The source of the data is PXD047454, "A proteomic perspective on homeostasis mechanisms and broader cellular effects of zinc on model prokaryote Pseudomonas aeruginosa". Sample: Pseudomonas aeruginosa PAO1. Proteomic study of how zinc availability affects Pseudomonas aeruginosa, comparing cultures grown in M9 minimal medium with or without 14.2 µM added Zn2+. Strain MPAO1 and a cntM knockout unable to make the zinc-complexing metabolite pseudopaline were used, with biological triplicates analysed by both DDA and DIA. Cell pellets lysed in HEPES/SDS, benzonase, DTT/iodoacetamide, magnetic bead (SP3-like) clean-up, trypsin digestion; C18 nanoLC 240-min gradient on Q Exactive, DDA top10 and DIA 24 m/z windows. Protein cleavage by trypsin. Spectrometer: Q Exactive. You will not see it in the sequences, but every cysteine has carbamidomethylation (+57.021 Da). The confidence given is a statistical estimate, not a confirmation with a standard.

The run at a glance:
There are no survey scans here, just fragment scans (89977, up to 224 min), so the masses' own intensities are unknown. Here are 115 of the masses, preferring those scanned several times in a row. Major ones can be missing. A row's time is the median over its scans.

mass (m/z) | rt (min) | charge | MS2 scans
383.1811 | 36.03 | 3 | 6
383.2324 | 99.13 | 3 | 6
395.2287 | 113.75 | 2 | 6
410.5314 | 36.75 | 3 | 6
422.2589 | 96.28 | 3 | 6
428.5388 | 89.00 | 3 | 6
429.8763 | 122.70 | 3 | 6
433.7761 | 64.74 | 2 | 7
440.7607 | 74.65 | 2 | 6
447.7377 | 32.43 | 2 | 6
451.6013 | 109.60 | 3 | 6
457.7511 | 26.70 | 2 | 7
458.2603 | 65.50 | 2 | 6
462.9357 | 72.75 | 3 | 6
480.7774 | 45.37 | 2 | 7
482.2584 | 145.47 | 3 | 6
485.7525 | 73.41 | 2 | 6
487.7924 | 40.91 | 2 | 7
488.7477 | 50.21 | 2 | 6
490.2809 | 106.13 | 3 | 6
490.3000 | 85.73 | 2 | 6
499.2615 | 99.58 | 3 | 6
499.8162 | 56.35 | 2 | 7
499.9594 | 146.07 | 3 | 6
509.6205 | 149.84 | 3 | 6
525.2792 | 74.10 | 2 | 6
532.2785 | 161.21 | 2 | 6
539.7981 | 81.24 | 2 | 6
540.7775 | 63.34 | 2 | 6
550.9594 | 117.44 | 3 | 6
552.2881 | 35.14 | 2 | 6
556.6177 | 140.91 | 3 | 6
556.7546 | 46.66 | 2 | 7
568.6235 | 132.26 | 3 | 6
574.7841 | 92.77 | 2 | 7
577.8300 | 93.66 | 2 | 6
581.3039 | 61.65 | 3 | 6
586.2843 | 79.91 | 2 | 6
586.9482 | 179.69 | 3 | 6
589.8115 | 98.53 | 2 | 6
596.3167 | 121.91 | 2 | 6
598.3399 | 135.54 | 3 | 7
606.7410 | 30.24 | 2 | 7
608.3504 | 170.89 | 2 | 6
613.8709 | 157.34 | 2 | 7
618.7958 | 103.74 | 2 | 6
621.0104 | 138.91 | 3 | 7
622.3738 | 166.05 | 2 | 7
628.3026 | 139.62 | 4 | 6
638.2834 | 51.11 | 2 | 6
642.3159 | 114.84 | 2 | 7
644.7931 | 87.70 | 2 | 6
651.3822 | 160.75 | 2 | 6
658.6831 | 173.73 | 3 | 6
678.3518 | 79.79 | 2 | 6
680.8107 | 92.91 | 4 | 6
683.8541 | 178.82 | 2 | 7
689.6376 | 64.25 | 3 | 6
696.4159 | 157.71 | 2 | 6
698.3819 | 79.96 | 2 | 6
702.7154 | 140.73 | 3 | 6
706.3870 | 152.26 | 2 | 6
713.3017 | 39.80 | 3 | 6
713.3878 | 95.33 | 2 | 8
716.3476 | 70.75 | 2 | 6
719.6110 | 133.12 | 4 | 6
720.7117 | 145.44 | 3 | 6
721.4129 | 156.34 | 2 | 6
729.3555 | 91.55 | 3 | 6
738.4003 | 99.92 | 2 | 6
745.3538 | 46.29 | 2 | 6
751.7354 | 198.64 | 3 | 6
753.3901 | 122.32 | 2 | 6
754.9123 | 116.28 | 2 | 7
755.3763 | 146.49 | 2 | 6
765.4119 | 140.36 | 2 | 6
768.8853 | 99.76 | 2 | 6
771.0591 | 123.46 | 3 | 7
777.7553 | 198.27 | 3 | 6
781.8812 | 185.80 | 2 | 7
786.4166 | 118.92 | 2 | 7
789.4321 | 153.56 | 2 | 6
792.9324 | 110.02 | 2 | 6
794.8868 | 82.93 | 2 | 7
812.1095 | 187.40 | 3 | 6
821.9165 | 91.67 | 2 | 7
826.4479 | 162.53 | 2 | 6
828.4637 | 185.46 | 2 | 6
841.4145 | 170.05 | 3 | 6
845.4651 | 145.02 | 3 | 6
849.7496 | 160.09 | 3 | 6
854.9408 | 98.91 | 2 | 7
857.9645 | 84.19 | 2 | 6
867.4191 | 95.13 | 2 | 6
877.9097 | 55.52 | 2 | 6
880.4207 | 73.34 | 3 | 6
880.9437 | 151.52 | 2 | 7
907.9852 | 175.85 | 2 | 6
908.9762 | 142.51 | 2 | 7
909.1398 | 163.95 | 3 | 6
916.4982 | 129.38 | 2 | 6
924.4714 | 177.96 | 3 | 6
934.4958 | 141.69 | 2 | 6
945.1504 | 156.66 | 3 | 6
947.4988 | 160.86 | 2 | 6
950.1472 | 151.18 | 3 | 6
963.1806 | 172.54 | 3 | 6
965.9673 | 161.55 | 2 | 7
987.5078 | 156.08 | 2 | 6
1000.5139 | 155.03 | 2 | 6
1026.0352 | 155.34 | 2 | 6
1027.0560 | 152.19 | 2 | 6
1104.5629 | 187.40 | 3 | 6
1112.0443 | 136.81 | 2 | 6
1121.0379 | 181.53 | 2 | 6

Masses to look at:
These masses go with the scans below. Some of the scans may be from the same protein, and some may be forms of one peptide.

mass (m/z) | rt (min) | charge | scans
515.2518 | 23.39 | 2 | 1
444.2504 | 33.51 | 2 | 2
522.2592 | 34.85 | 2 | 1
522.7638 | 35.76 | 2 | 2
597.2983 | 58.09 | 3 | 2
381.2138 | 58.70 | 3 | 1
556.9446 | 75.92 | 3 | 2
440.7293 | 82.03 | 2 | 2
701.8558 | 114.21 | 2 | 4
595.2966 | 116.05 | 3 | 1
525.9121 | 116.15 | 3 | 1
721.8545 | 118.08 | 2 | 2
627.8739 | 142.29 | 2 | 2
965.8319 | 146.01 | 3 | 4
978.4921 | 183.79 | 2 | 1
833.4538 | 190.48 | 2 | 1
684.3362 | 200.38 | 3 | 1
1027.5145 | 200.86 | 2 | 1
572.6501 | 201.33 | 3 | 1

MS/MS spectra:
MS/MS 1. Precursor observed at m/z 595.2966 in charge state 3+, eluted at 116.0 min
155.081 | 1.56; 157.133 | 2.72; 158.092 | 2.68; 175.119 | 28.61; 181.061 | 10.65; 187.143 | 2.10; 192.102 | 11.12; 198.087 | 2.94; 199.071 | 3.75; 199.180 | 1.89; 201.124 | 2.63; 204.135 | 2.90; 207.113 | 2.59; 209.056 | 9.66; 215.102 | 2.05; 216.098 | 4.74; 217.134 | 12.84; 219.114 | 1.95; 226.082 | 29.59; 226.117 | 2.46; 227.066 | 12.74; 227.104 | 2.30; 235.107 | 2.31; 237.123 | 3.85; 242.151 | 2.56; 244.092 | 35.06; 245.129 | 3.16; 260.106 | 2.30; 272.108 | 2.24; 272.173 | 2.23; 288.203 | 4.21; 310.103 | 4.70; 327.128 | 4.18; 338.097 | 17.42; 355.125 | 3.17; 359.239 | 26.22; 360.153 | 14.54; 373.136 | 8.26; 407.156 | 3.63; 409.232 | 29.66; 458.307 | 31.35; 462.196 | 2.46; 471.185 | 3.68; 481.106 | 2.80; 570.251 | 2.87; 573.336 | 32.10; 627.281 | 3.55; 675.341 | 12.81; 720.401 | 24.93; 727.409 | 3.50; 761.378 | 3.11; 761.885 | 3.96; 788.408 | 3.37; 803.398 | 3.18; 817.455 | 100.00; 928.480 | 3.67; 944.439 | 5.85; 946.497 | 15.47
ID: unidentified
Seems to contain ions of: ENEPFDVALR, charge 2, m/z 595.30; its peaks: y1 175.119, b2 244.092, y2 288.203, y3 359.239, b3 373.136, y4 458.307, y5 573.336, y6 720.401, y7 817.455, y8 946.497

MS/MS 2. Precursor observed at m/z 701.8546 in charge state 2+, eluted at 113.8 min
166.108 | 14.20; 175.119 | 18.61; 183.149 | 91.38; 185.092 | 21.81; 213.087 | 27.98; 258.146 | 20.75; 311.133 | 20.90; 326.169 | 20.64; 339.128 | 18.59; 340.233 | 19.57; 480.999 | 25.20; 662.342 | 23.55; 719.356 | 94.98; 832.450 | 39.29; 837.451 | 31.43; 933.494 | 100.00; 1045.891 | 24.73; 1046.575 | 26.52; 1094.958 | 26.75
ID: GDSPITLGSLDEAK
Certainty: strong
Protein: Solute-binding protein family 3/N-terminal domain-containing protein (PA5138, Q9HU46)
Peak labels:
185.092,int. SP
258.146,int. LGS
339.128,b4-H2O
662.342,y6
719.356,y7
832.450,y8
933.494,y9
1046.575,y10

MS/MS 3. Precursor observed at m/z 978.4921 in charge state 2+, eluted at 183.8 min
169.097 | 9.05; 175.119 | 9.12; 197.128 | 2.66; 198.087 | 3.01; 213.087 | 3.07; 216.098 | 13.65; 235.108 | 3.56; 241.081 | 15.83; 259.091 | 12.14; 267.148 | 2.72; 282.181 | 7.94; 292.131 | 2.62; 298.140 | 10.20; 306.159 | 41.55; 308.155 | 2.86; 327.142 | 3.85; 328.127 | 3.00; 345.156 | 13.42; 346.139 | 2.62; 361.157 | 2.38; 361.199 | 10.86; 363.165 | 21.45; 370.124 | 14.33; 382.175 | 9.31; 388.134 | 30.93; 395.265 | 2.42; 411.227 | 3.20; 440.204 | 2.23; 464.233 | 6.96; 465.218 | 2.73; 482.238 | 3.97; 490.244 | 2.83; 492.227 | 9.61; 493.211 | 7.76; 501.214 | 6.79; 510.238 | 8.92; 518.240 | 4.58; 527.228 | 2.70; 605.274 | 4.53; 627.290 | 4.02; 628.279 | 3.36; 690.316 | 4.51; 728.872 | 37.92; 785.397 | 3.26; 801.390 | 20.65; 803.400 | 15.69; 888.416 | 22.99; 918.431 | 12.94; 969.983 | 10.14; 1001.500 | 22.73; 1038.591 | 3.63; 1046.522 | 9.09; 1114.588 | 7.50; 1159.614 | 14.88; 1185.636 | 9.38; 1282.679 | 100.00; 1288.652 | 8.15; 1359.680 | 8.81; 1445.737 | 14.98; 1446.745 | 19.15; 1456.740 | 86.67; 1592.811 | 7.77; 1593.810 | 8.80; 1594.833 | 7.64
ID: unassigned
Seems to contain ions of: QSFFYPALLSPVSPDMR, charge 2, m/z 977.99; its peaks: y1 175.119, b2 216.098, y2 306.159, b3 363.165, b4 510.238, y4 518.240, y5 605.274, y7 801.390, y10 1114.588, y11 1185.636, y12 1282.679, y13 1445.737, y14 1592.811

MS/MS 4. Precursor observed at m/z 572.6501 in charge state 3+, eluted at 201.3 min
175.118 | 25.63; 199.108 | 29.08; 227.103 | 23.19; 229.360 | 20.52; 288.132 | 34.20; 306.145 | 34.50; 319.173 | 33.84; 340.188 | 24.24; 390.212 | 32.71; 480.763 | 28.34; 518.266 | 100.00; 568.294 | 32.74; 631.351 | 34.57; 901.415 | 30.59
ID: ASFVPELLDLLQASGR
Certainty: strong
Protein: Metallo-beta-lactamase domain-containing protein (PA4200, Q9HWI1)
Peak labels:
175.118,y1
199.108,int. PE-CO
227.103,int. PE
288.132,b3-H2O
306.145,b3
319.173,y3
340.188,int. PEL
390.212,y4
518.266,y5
568.294,int. PELLD
631.351,y6

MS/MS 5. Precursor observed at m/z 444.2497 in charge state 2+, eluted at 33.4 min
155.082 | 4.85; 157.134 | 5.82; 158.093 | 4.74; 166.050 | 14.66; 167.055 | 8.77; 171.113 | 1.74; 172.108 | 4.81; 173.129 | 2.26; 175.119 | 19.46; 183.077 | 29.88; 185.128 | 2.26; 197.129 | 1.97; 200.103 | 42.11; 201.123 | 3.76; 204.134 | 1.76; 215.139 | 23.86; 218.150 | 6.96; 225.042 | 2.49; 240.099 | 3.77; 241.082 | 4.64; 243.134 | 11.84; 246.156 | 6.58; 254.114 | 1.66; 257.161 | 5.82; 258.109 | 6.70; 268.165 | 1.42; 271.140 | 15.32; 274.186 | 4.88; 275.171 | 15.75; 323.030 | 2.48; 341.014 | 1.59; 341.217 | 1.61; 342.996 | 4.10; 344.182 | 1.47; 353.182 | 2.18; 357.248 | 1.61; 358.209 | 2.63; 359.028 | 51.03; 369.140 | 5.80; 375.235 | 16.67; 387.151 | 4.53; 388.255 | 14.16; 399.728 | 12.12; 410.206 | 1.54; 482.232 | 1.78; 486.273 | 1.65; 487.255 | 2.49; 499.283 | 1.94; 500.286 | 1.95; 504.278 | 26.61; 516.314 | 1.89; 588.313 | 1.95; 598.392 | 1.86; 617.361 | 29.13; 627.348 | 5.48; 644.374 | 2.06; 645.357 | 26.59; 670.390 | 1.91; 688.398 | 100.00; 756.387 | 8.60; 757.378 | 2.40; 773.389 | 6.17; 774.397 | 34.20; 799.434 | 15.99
ID: AQAIETVR
Certainty: very strong
Protein: Glucans biosynthesis glucosyltransferase H (opgH, Q9HUA6)
Peak labels:
157.134,int. AI-CO
158.093,y1-NH3
172.108,a2
173.129,int. TV-CO
175.119,y1
183.077,b2-NH3
185.128,int. AI
200.103,b2
201.123,int. TV
254.114,b3-NH3
257.161,y2-NH3
271.140,b3
274.186,y2
344.182,int. IET
358.209,y3-NH3
375.235,y3
399.728,y7-H2O^2
487.255,y4-NH3
504.278,y4
617.361,y5
670.390,y6-H2O
688.398,y6
799.434,y7-NH3
Probably mixed in: IEEQLGAK, charge 2, m/z 444.25; its peaks: y2 218.150, b2 243.134, y3 275.171, y4 388.255, y5 516.314, y6 645.357, y7 774.397

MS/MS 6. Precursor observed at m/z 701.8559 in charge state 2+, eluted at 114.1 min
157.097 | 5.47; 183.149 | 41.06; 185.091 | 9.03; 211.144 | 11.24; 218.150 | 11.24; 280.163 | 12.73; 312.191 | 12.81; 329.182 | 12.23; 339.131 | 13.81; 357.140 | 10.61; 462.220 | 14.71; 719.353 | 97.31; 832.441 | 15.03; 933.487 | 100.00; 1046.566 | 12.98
Same precursor as scan 2 and at about the same time. Recurring here: that scan's y7, y8, y9 and y10.
ID: GDSPITLGSLDEAK
Certainty: strong
Protein: Solute-binding protein family 3/N-terminal domain-containing protein (PA5138, Q9HU46)
Peak labels:
157.097,int. SP-CO
183.149,int. PI-CO
185.091,int. SP
211.144,int. PI
218.150,y2
312.191,int. PIT
329.182,y3-H2O
339.131,b4-H2O
357.140,b4
462.220,y4
719.353,y7
832.441,y8
933.487,y9
1046.566,y10

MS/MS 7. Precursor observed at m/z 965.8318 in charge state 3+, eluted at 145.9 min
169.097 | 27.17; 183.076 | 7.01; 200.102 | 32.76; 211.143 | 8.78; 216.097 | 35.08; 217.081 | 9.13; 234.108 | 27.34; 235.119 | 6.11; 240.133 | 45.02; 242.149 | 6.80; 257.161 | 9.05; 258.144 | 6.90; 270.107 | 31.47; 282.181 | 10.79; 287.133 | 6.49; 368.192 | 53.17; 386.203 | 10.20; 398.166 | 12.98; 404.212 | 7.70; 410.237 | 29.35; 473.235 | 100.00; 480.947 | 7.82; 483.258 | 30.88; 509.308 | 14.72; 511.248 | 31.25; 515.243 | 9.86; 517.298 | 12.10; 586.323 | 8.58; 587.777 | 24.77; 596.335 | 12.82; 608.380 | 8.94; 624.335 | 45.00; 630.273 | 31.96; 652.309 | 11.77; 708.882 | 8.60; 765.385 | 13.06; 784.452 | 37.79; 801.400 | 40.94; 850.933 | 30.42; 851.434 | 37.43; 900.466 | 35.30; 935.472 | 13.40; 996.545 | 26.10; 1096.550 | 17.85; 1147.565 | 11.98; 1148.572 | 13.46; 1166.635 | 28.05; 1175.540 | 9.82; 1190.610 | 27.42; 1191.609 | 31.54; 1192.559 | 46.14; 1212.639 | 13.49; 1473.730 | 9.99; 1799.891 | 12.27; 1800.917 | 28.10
ID: KAEADDPHAASVPLAQVVPGDAGLLPAAQS
Certainty: strong
Protein: Glucans biosynthesis glucosyltransferase H (opgH, Q9HUA6)
Peak labels:
216.097,y2-H2O
217.081,y2-NH3
234.108,y2
240.133,int. PAA
242.149,int. AGL
258.144,int. ASV
270.107,int. PGD
282.181,int. PLA
287.133,y3-H2O
368.192,int. PAAQ
398.166,int. PGDAG
410.237,int. PLAQ
473.235,y5
509.308,int. PLAQV
511.248,int. PGDAGL
515.243,b5
586.323,y6
587.777,b12-H2O^2
608.380,int. PLAQVV
630.273,b6
801.400,b16^2
850.933,b17^2
851.434,b17^2 isotope
900.466,b18^2
1175.540,b12-NH3
1192.559,b12
1473.730,b15

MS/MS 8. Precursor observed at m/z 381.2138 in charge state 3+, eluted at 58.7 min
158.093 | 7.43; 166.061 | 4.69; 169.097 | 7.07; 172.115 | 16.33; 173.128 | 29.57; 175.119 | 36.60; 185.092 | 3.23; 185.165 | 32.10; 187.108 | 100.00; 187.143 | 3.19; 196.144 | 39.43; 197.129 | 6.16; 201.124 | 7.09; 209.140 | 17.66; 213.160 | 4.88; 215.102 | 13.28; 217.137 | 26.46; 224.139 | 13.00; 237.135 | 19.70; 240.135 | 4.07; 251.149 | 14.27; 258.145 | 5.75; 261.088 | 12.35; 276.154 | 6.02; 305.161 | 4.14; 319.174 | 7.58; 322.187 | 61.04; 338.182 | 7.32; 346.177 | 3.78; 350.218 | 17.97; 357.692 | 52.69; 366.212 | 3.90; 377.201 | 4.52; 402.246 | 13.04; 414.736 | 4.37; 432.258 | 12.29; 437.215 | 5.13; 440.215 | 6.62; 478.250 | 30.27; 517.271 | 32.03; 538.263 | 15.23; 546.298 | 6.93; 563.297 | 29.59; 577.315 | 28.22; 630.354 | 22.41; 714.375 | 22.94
ID: unidentified

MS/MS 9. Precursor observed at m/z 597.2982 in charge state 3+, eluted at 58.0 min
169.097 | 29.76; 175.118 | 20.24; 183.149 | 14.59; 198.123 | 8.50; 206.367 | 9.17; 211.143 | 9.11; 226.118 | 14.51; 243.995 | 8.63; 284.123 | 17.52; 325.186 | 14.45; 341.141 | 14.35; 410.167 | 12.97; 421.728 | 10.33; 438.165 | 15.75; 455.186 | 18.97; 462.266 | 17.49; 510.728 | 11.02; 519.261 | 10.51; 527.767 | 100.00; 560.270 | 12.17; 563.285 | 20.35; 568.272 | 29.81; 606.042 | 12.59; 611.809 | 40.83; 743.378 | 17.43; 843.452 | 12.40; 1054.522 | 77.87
ID: unidentified

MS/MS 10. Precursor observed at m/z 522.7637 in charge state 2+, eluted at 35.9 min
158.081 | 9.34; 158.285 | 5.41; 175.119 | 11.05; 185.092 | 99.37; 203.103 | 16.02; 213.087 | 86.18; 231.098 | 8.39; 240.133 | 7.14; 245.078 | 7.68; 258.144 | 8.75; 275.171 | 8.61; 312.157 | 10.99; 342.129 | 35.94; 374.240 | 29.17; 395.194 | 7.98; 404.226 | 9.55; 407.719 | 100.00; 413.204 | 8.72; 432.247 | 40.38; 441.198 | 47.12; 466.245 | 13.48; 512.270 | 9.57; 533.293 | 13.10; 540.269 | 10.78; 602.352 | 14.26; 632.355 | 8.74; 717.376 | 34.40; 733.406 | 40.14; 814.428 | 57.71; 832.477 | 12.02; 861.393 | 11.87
ID: ETPDEVVQK
Certainty: very strong
Protein: Solute-binding protein family 3/N-terminal domain-containing protein (PA5138, Q9HU46)
Peak labels:
203.103,a2
213.087,b2-H2O
231.098,b2
245.078,int. DE
258.144,y2-NH3
275.171,y2
342.129,int. PDE
374.240,y3
407.719,y7^2
441.198,int. PDEV
540.269,int. PDEVV
602.352,y5
717.376,y6
814.428,y7
Probably mixed in: DPVTVTPSTK, charge 2, m/z 522.78; its peaks: b3 312.157, b4 413.204, y4 432.247, b5 512.270, y5 533.293, y7 733.406, y8 832.477

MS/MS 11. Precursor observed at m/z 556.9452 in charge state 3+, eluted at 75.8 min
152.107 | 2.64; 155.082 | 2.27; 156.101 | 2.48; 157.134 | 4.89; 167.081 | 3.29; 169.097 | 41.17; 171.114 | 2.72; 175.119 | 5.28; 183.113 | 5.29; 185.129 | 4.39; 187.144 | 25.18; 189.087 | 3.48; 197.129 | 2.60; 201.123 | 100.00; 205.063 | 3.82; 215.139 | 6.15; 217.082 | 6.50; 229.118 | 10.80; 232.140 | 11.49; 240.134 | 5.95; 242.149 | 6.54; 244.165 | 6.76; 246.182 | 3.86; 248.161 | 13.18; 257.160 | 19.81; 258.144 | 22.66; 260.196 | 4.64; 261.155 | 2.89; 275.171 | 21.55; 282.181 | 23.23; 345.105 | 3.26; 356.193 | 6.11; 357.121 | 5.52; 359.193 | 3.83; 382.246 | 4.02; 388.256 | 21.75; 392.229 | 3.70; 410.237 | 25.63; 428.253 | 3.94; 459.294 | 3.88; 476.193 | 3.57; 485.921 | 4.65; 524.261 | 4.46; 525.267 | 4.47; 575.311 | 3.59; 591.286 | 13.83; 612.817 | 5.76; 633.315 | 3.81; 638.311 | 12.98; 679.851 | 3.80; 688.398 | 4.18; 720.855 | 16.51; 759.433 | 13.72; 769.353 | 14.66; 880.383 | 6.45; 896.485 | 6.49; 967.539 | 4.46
ID: DLSEEQAHALSQNVK
Certainty: very strong
Protein: FAD-dependent oxidoreductase (GNQ20_19580, A0A6A9K525)
Peak labels:
201.123,a2
229.118,b2
246.182,y2
575.311,y5
591.286,b11^2
612.817,y11^2
688.398,y6
720.855,y13^2
759.433,y7
896.485,y8
967.539,y9

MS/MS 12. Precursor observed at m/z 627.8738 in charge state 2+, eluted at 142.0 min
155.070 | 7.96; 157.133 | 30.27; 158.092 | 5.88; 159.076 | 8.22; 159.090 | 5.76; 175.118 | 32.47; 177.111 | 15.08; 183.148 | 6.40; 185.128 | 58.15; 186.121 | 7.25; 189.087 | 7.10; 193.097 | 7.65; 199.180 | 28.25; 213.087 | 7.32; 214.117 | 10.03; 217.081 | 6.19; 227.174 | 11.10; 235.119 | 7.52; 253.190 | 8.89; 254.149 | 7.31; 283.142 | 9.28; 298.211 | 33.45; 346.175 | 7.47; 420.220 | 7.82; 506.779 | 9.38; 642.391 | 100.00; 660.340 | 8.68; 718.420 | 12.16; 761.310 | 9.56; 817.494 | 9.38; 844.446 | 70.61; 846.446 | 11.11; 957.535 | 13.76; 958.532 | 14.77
ID: LALLSDPVALSR
Certainty: strong
Protein: Glucans biosynthesis glucosyltransferase H (opgH, Q9HUA6)
Peak labels:
157.133,a2
158.092,y1-NH3
175.118,y1
185.128,b2
199.180,int. LL-CO
213.087,int. DP
227.174,int. LL
298.211,b3
642.391,y6
844.446,y8
957.535,y9
958.532,y9 isotope

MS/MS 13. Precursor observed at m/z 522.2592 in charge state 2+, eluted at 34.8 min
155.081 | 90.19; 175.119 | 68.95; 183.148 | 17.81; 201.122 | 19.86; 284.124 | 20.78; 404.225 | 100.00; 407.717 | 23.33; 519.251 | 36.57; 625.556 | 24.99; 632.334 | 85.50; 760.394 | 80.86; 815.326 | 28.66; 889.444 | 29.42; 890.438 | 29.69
ID: GPEQLDGATR
Certainty: very strong
Protein: Glucans biosynthesis glucosyltransferase H (opgH, Q9HUA6)
Peak labels:
155.081,b2
175.119,y1
284.124,b3
404.225,y4
519.251,y5
632.334,y6
760.394,y7
889.444,y8

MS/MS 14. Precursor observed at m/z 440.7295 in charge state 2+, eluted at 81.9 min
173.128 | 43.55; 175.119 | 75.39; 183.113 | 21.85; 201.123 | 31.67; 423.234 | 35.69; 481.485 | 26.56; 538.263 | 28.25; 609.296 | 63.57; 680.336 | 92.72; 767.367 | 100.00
ID: LSAADFTR
Certainty: very strong
Protein: DUF4350 domain-containing protein (PA4321, Q9HW80)
Peak labels:
173.128,a2
175.119,y1
183.113,b2-H2O
201.123,b2
423.234,y3
538.263,y4
609.296,y5
680.336,y6
767.367,y7

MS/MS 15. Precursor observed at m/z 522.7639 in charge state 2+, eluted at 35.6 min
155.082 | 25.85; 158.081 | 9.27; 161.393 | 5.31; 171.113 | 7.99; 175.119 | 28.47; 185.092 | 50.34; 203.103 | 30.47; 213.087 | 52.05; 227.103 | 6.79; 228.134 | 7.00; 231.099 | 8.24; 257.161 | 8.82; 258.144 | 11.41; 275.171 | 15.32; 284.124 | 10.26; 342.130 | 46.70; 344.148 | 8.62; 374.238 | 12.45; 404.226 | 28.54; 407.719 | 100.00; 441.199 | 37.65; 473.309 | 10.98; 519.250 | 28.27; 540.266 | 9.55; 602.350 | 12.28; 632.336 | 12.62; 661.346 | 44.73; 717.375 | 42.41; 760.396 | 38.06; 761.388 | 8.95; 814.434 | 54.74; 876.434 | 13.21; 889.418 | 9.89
The same precursor as scan 10 and at about the same time. Recurring here: scan 10's b2, y2, y3, y5, y6, y7 and y7^2.
ID: ETPDEVVQK
Certainty: very strong
Protein: Solute-binding protein family 3/N-terminal domain-containing protein (PA5138, Q9HU46)
Peak labels:
203.103,a2
213.087,b2-H2O
228.134,int. VQ
231.099,b2
257.161,y2-H2O
258.144,y2-NH3
275.171,y2
342.130,int. PDE
344.148,int. DEV
374.238,y3
407.719,y7^2
441.199,int. PDEV
473.309,y4
540.266,int. PDEVV
602.350,y5
717.375,y6
814.434,y7

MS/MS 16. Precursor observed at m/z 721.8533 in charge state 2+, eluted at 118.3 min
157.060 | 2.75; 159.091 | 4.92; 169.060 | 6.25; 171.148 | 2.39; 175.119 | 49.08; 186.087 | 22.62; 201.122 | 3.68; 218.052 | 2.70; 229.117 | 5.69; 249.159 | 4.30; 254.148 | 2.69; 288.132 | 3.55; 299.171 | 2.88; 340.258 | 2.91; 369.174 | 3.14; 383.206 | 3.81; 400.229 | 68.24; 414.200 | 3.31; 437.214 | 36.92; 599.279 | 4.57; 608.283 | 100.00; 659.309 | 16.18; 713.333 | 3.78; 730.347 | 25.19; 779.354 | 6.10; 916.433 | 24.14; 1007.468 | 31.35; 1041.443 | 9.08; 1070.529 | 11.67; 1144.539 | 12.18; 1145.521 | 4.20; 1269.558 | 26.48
ID: GQIDLWASGDPAGR
Certainty: very strong
Protein: Solute-binding protein family 3/N-terminal domain-containing protein (PA5138, Q9HU46)
Peak labels:
159.091,immonium W
169.060,b2-NH3
175.119,y1
186.087,b2
201.122,int. ID-CO
229.117,int. ID
299.171,b3
383.206,y4-NH3
400.229,y4
414.200,b4
659.309,y7
713.333,precursor-NH3^2
730.347,y8
916.433,y9
1144.539,y11

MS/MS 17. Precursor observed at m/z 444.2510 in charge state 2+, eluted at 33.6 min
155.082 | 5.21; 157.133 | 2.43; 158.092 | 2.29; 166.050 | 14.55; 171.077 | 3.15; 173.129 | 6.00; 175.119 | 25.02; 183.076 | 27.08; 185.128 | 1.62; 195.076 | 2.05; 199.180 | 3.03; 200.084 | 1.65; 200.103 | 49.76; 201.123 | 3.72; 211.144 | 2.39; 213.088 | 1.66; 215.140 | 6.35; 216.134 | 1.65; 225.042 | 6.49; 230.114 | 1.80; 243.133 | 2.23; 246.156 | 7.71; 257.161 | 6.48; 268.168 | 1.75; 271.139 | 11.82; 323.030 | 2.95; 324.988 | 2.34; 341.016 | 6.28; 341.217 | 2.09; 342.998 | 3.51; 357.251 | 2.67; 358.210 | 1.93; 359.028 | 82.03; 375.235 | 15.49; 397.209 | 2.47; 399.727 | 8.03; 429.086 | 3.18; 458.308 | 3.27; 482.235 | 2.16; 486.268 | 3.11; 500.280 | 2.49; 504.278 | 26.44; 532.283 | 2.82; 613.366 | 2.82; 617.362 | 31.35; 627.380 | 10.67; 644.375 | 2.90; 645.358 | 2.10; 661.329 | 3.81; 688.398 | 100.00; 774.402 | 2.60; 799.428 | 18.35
Same precursor as scan 5 and at about the same time. Recurring here: scan 5's b2, b3, y1, y3, y4, y5 and y6.
ID: AQAIETVR
Certainty: very strong
Protein: Glucans biosynthesis glucosyltransferase H (opgH, Q9HUA6)
Peak labels:
157.133,int. AI-CO
158.092,y1-NH3
173.129,int. TV-CO
175.119,y1
183.076,b2-NH3
185.128,int. AI
200.103,b2
201.123,int. TV
215.140,int. IE-CO
243.133,int. IE
257.161,y2-NH3
271.139,b3
358.210,y3-NH3
375.235,y3
399.727,y7-H2O^2
486.268,y4-H2O
504.278,y4
617.362,y5
688.398,y6
799.428,y7-NH3

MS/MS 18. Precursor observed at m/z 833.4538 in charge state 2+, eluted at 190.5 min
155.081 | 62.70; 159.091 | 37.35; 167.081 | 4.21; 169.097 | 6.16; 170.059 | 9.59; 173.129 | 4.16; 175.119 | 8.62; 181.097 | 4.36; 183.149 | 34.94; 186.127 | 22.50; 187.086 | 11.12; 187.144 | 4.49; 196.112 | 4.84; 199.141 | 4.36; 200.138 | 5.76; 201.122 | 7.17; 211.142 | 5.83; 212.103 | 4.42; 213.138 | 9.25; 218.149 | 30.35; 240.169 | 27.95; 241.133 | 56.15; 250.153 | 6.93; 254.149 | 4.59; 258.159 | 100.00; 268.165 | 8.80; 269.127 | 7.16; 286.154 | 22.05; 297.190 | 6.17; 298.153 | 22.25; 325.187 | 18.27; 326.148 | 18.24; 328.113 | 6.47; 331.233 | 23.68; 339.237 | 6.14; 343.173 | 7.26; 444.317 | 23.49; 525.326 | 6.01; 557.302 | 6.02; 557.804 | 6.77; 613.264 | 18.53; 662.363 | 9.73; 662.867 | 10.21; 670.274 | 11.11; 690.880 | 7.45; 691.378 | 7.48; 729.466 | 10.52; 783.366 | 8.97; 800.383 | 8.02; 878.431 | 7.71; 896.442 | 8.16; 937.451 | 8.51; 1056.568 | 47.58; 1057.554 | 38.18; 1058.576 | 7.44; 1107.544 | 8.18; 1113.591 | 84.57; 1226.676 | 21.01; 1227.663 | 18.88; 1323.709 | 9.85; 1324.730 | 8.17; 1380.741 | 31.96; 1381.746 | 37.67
ID: WVGPIGPDDWVLLAK
Certainty: very strong
Protein: Solute-binding protein family 3/N-terminal domain-containing protein (PA5138, Q9HU46)
Peak labels:
155.081,int. GP
159.091,immonium W
183.149,int. PI-CO
200.138,y2-H2O
201.122,y2-NH3
211.142,int. PI
218.149,y2
254.149,int. VGP
258.159,a2
268.165,int. GPI
286.154,b2
325.187,int. GPIG
328.113,int. PDD
331.233,y3
343.173,b3
444.317,y4
557.302,y10^2
557.804,y10^2 isotope
613.264,int. PDDWV
662.363,y12^2
662.867,y12^2 isotope
690.880,y13^2
691.378,y13^2 isotope
729.466,y6
937.451,b9
1056.568,y9
1113.591,y10
1226.676,y11
1323.709,y12
1380.741,y13
1381.746,y13 isotope

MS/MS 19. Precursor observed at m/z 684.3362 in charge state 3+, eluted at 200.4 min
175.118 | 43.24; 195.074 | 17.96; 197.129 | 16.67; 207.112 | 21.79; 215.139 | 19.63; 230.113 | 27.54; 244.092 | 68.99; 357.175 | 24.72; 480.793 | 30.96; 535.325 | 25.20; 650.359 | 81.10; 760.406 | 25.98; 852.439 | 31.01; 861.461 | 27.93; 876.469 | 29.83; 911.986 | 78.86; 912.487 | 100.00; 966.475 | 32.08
ID: NELQSAAEELNAMLQYAR
Certainty: strong
Protein: Type II secretion system protein H (fimU, G3XCZ0)
Peak labels:
175.118,y1
230.113,int. SAA
244.092,b2
357.175,b3
650.359,y5
852.439,y7
966.475,y8

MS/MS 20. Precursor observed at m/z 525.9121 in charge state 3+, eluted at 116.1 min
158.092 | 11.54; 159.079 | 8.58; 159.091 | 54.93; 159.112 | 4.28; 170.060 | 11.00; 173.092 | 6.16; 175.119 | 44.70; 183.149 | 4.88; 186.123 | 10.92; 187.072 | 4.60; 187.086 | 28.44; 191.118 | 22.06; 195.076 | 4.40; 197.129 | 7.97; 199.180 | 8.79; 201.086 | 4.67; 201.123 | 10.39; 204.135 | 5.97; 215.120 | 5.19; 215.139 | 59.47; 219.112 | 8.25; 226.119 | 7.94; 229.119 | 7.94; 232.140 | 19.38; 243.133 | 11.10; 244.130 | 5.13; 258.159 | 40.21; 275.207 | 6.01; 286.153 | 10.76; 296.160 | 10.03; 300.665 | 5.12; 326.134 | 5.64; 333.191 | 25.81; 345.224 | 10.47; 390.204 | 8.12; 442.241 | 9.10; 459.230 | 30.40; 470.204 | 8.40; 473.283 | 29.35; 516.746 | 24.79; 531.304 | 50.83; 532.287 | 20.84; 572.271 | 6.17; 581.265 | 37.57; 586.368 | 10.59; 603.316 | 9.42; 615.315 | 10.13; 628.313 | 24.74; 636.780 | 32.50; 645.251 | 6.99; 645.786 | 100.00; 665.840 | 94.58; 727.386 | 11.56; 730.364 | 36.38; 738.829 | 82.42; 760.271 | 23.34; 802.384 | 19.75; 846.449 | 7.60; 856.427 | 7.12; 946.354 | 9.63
ID: VWEEDRDDWLGR
Certainty: very strong
Protein: Glucans biosynthesis glucosyltransferase H (opgH, Q9HUA6)
Peak labels:
158.092,y1-NH3
159.091,immonium W
175.119,y1
232.140,y2
258.159,a2
286.153,b2
345.224,y3
459.230,y7^2
516.746,y8^2
531.304,y4
581.265,y9^2
628.313,y5-H2O
636.780,y10-H2O^2
645.786,y10^2
738.829,y11^2

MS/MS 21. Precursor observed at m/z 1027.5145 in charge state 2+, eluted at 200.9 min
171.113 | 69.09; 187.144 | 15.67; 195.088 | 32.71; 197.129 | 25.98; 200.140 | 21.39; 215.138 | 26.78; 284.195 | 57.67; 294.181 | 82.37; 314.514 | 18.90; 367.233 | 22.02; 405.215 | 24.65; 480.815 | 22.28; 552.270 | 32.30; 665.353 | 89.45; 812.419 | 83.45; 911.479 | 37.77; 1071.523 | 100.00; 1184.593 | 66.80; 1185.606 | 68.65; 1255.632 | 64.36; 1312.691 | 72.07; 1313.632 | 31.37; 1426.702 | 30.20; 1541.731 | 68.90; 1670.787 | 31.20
ID: DIRDQLQAMLGPAGFEHR
Certainty: strong
Protein: FAD-dependent oxidoreductase (GNQ20_19580, A0A6A9K525)
Peak labels:
1071.523,b9
1184.593,b10
1185.606,y11
1313.632,y12
1426.702,y13
Probably mixed in: GLLTEDNGALCVFLEEFK, charge 2, m/z 1028.01; its peaks: b2 171.113, b3 284.195, y2 294.181, y6 812.419, y7 911.479, y10 1255.632

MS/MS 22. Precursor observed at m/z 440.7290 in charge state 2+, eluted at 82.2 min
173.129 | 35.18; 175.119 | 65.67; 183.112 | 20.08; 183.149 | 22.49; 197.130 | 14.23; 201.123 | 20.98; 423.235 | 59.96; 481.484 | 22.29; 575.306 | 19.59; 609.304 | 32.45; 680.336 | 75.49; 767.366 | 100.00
Same precursor as scan 14 and at about the same time. The peaks in common include scan 14's b2, y1, y3, y5, y6 and y7.
ID: LSAADFTR
Certainty: very strong
Protein: DUF4350 domain-containing protein (PA4321, Q9HW80)
Peak labels:
173.129,a2
175.119,y1
183.112,b2-H2O
201.123,b2
423.235,y3
609.304,y5
680.336,y6
767.366,y7

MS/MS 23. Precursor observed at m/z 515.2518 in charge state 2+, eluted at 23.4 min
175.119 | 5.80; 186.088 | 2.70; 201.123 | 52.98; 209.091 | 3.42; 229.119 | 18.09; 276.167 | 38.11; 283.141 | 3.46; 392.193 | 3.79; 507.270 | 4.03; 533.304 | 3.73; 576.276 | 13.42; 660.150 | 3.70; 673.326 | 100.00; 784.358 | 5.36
ID: DLQPGQDTR
Certainty: very strong
Protein: Probable peptidase (PA5440, Q9HTC6)
Peak labels:
175.119,y1
186.088,int. GQ
201.123,a2
229.119,b2
276.167,y2
283.141,int. QPG
392.193,y7-H2O^2
576.276,y5
673.326,y6
784.358,y7-NH3

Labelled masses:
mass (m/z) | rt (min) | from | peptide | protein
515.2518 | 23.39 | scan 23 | DLQPGQDTR | Probable peptidase (Q9HTC6)
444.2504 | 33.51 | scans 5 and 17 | AQAIETVR | opgH
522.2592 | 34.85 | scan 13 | GPEQLDGATR | opgH
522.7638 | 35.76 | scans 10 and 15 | ETPDEVVQK | Solute-binding protein family 3/N-terminal domain-containing protein (Q9HU46)
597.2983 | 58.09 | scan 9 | unknown | -
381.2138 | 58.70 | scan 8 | unknown | -
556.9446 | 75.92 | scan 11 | DLSEEQAHALSQNVK | FAD-dependent oxidoreductase (A0A6A9K525)
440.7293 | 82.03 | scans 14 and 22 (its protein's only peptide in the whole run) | LSAADFTR | DUF4350 domain-containing protein (Q9HW80) (rests on one peptide)
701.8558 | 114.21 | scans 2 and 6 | GDSPITLGSLDEAK | Solute-binding protein family 3/N-terminal domain-containing protein (Q9HU46)
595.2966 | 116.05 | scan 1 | unknown | -
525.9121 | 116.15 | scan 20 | VWEEDRDDWLGR | opgH
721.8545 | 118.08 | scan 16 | GQIDLWASGDPAGR | Solute-binding protein family 3/N-terminal domain-containing protein (Q9HU46)
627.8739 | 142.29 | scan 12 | LALLSDPVALSR | opgH
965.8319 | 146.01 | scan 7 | KAEADDPHAASVPLAQVVPGDAGLLPAAQS | opgH
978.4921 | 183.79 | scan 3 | unknown | -
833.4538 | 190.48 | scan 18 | WVGPIGPDDWVLLAK | Solute-binding protein family 3/N-terminal domain-containing protein (Q9HU46)
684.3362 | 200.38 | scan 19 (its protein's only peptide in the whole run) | NELQSAAEELNAMLQYAR | fimU (rests on one peptide)
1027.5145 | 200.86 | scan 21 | DIRDQLQAMLGPAGFEHR | FAD-dependent oxidoreductase (A0A6A9K525)
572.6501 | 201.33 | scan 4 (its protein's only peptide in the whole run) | ASFVPELLDLLQASGR | Metallo-beta-lactamase domain-containing protein (Q9HWI1) (rests on one peptide)

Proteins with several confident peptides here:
- Scans 2, 6, 10, 15, 16 and 18: 4 peptides of Solute-binding protein family 3/N-terminal domain-containing protein (PA5138, Q9HU46). These scans cover residues 111-139, 178-191 and 220-228 of its 250 residues.
- Scans 5, 7, 12, 13, 17 and 20: 5 peptides of Glucans biosynthesis glucosyltransferase H (opgH, Q9HUA6). These scans cover residues 774-781, 792-813, 818-829 and 832-861 of its 861 residues.
- Scans 11 and 21: 2 peptides of FAD-dependent oxidoreductase (GNQ20_19580, A0A6A9K525). These scans cover residues 424-438 and 532-549 of its 620 residues.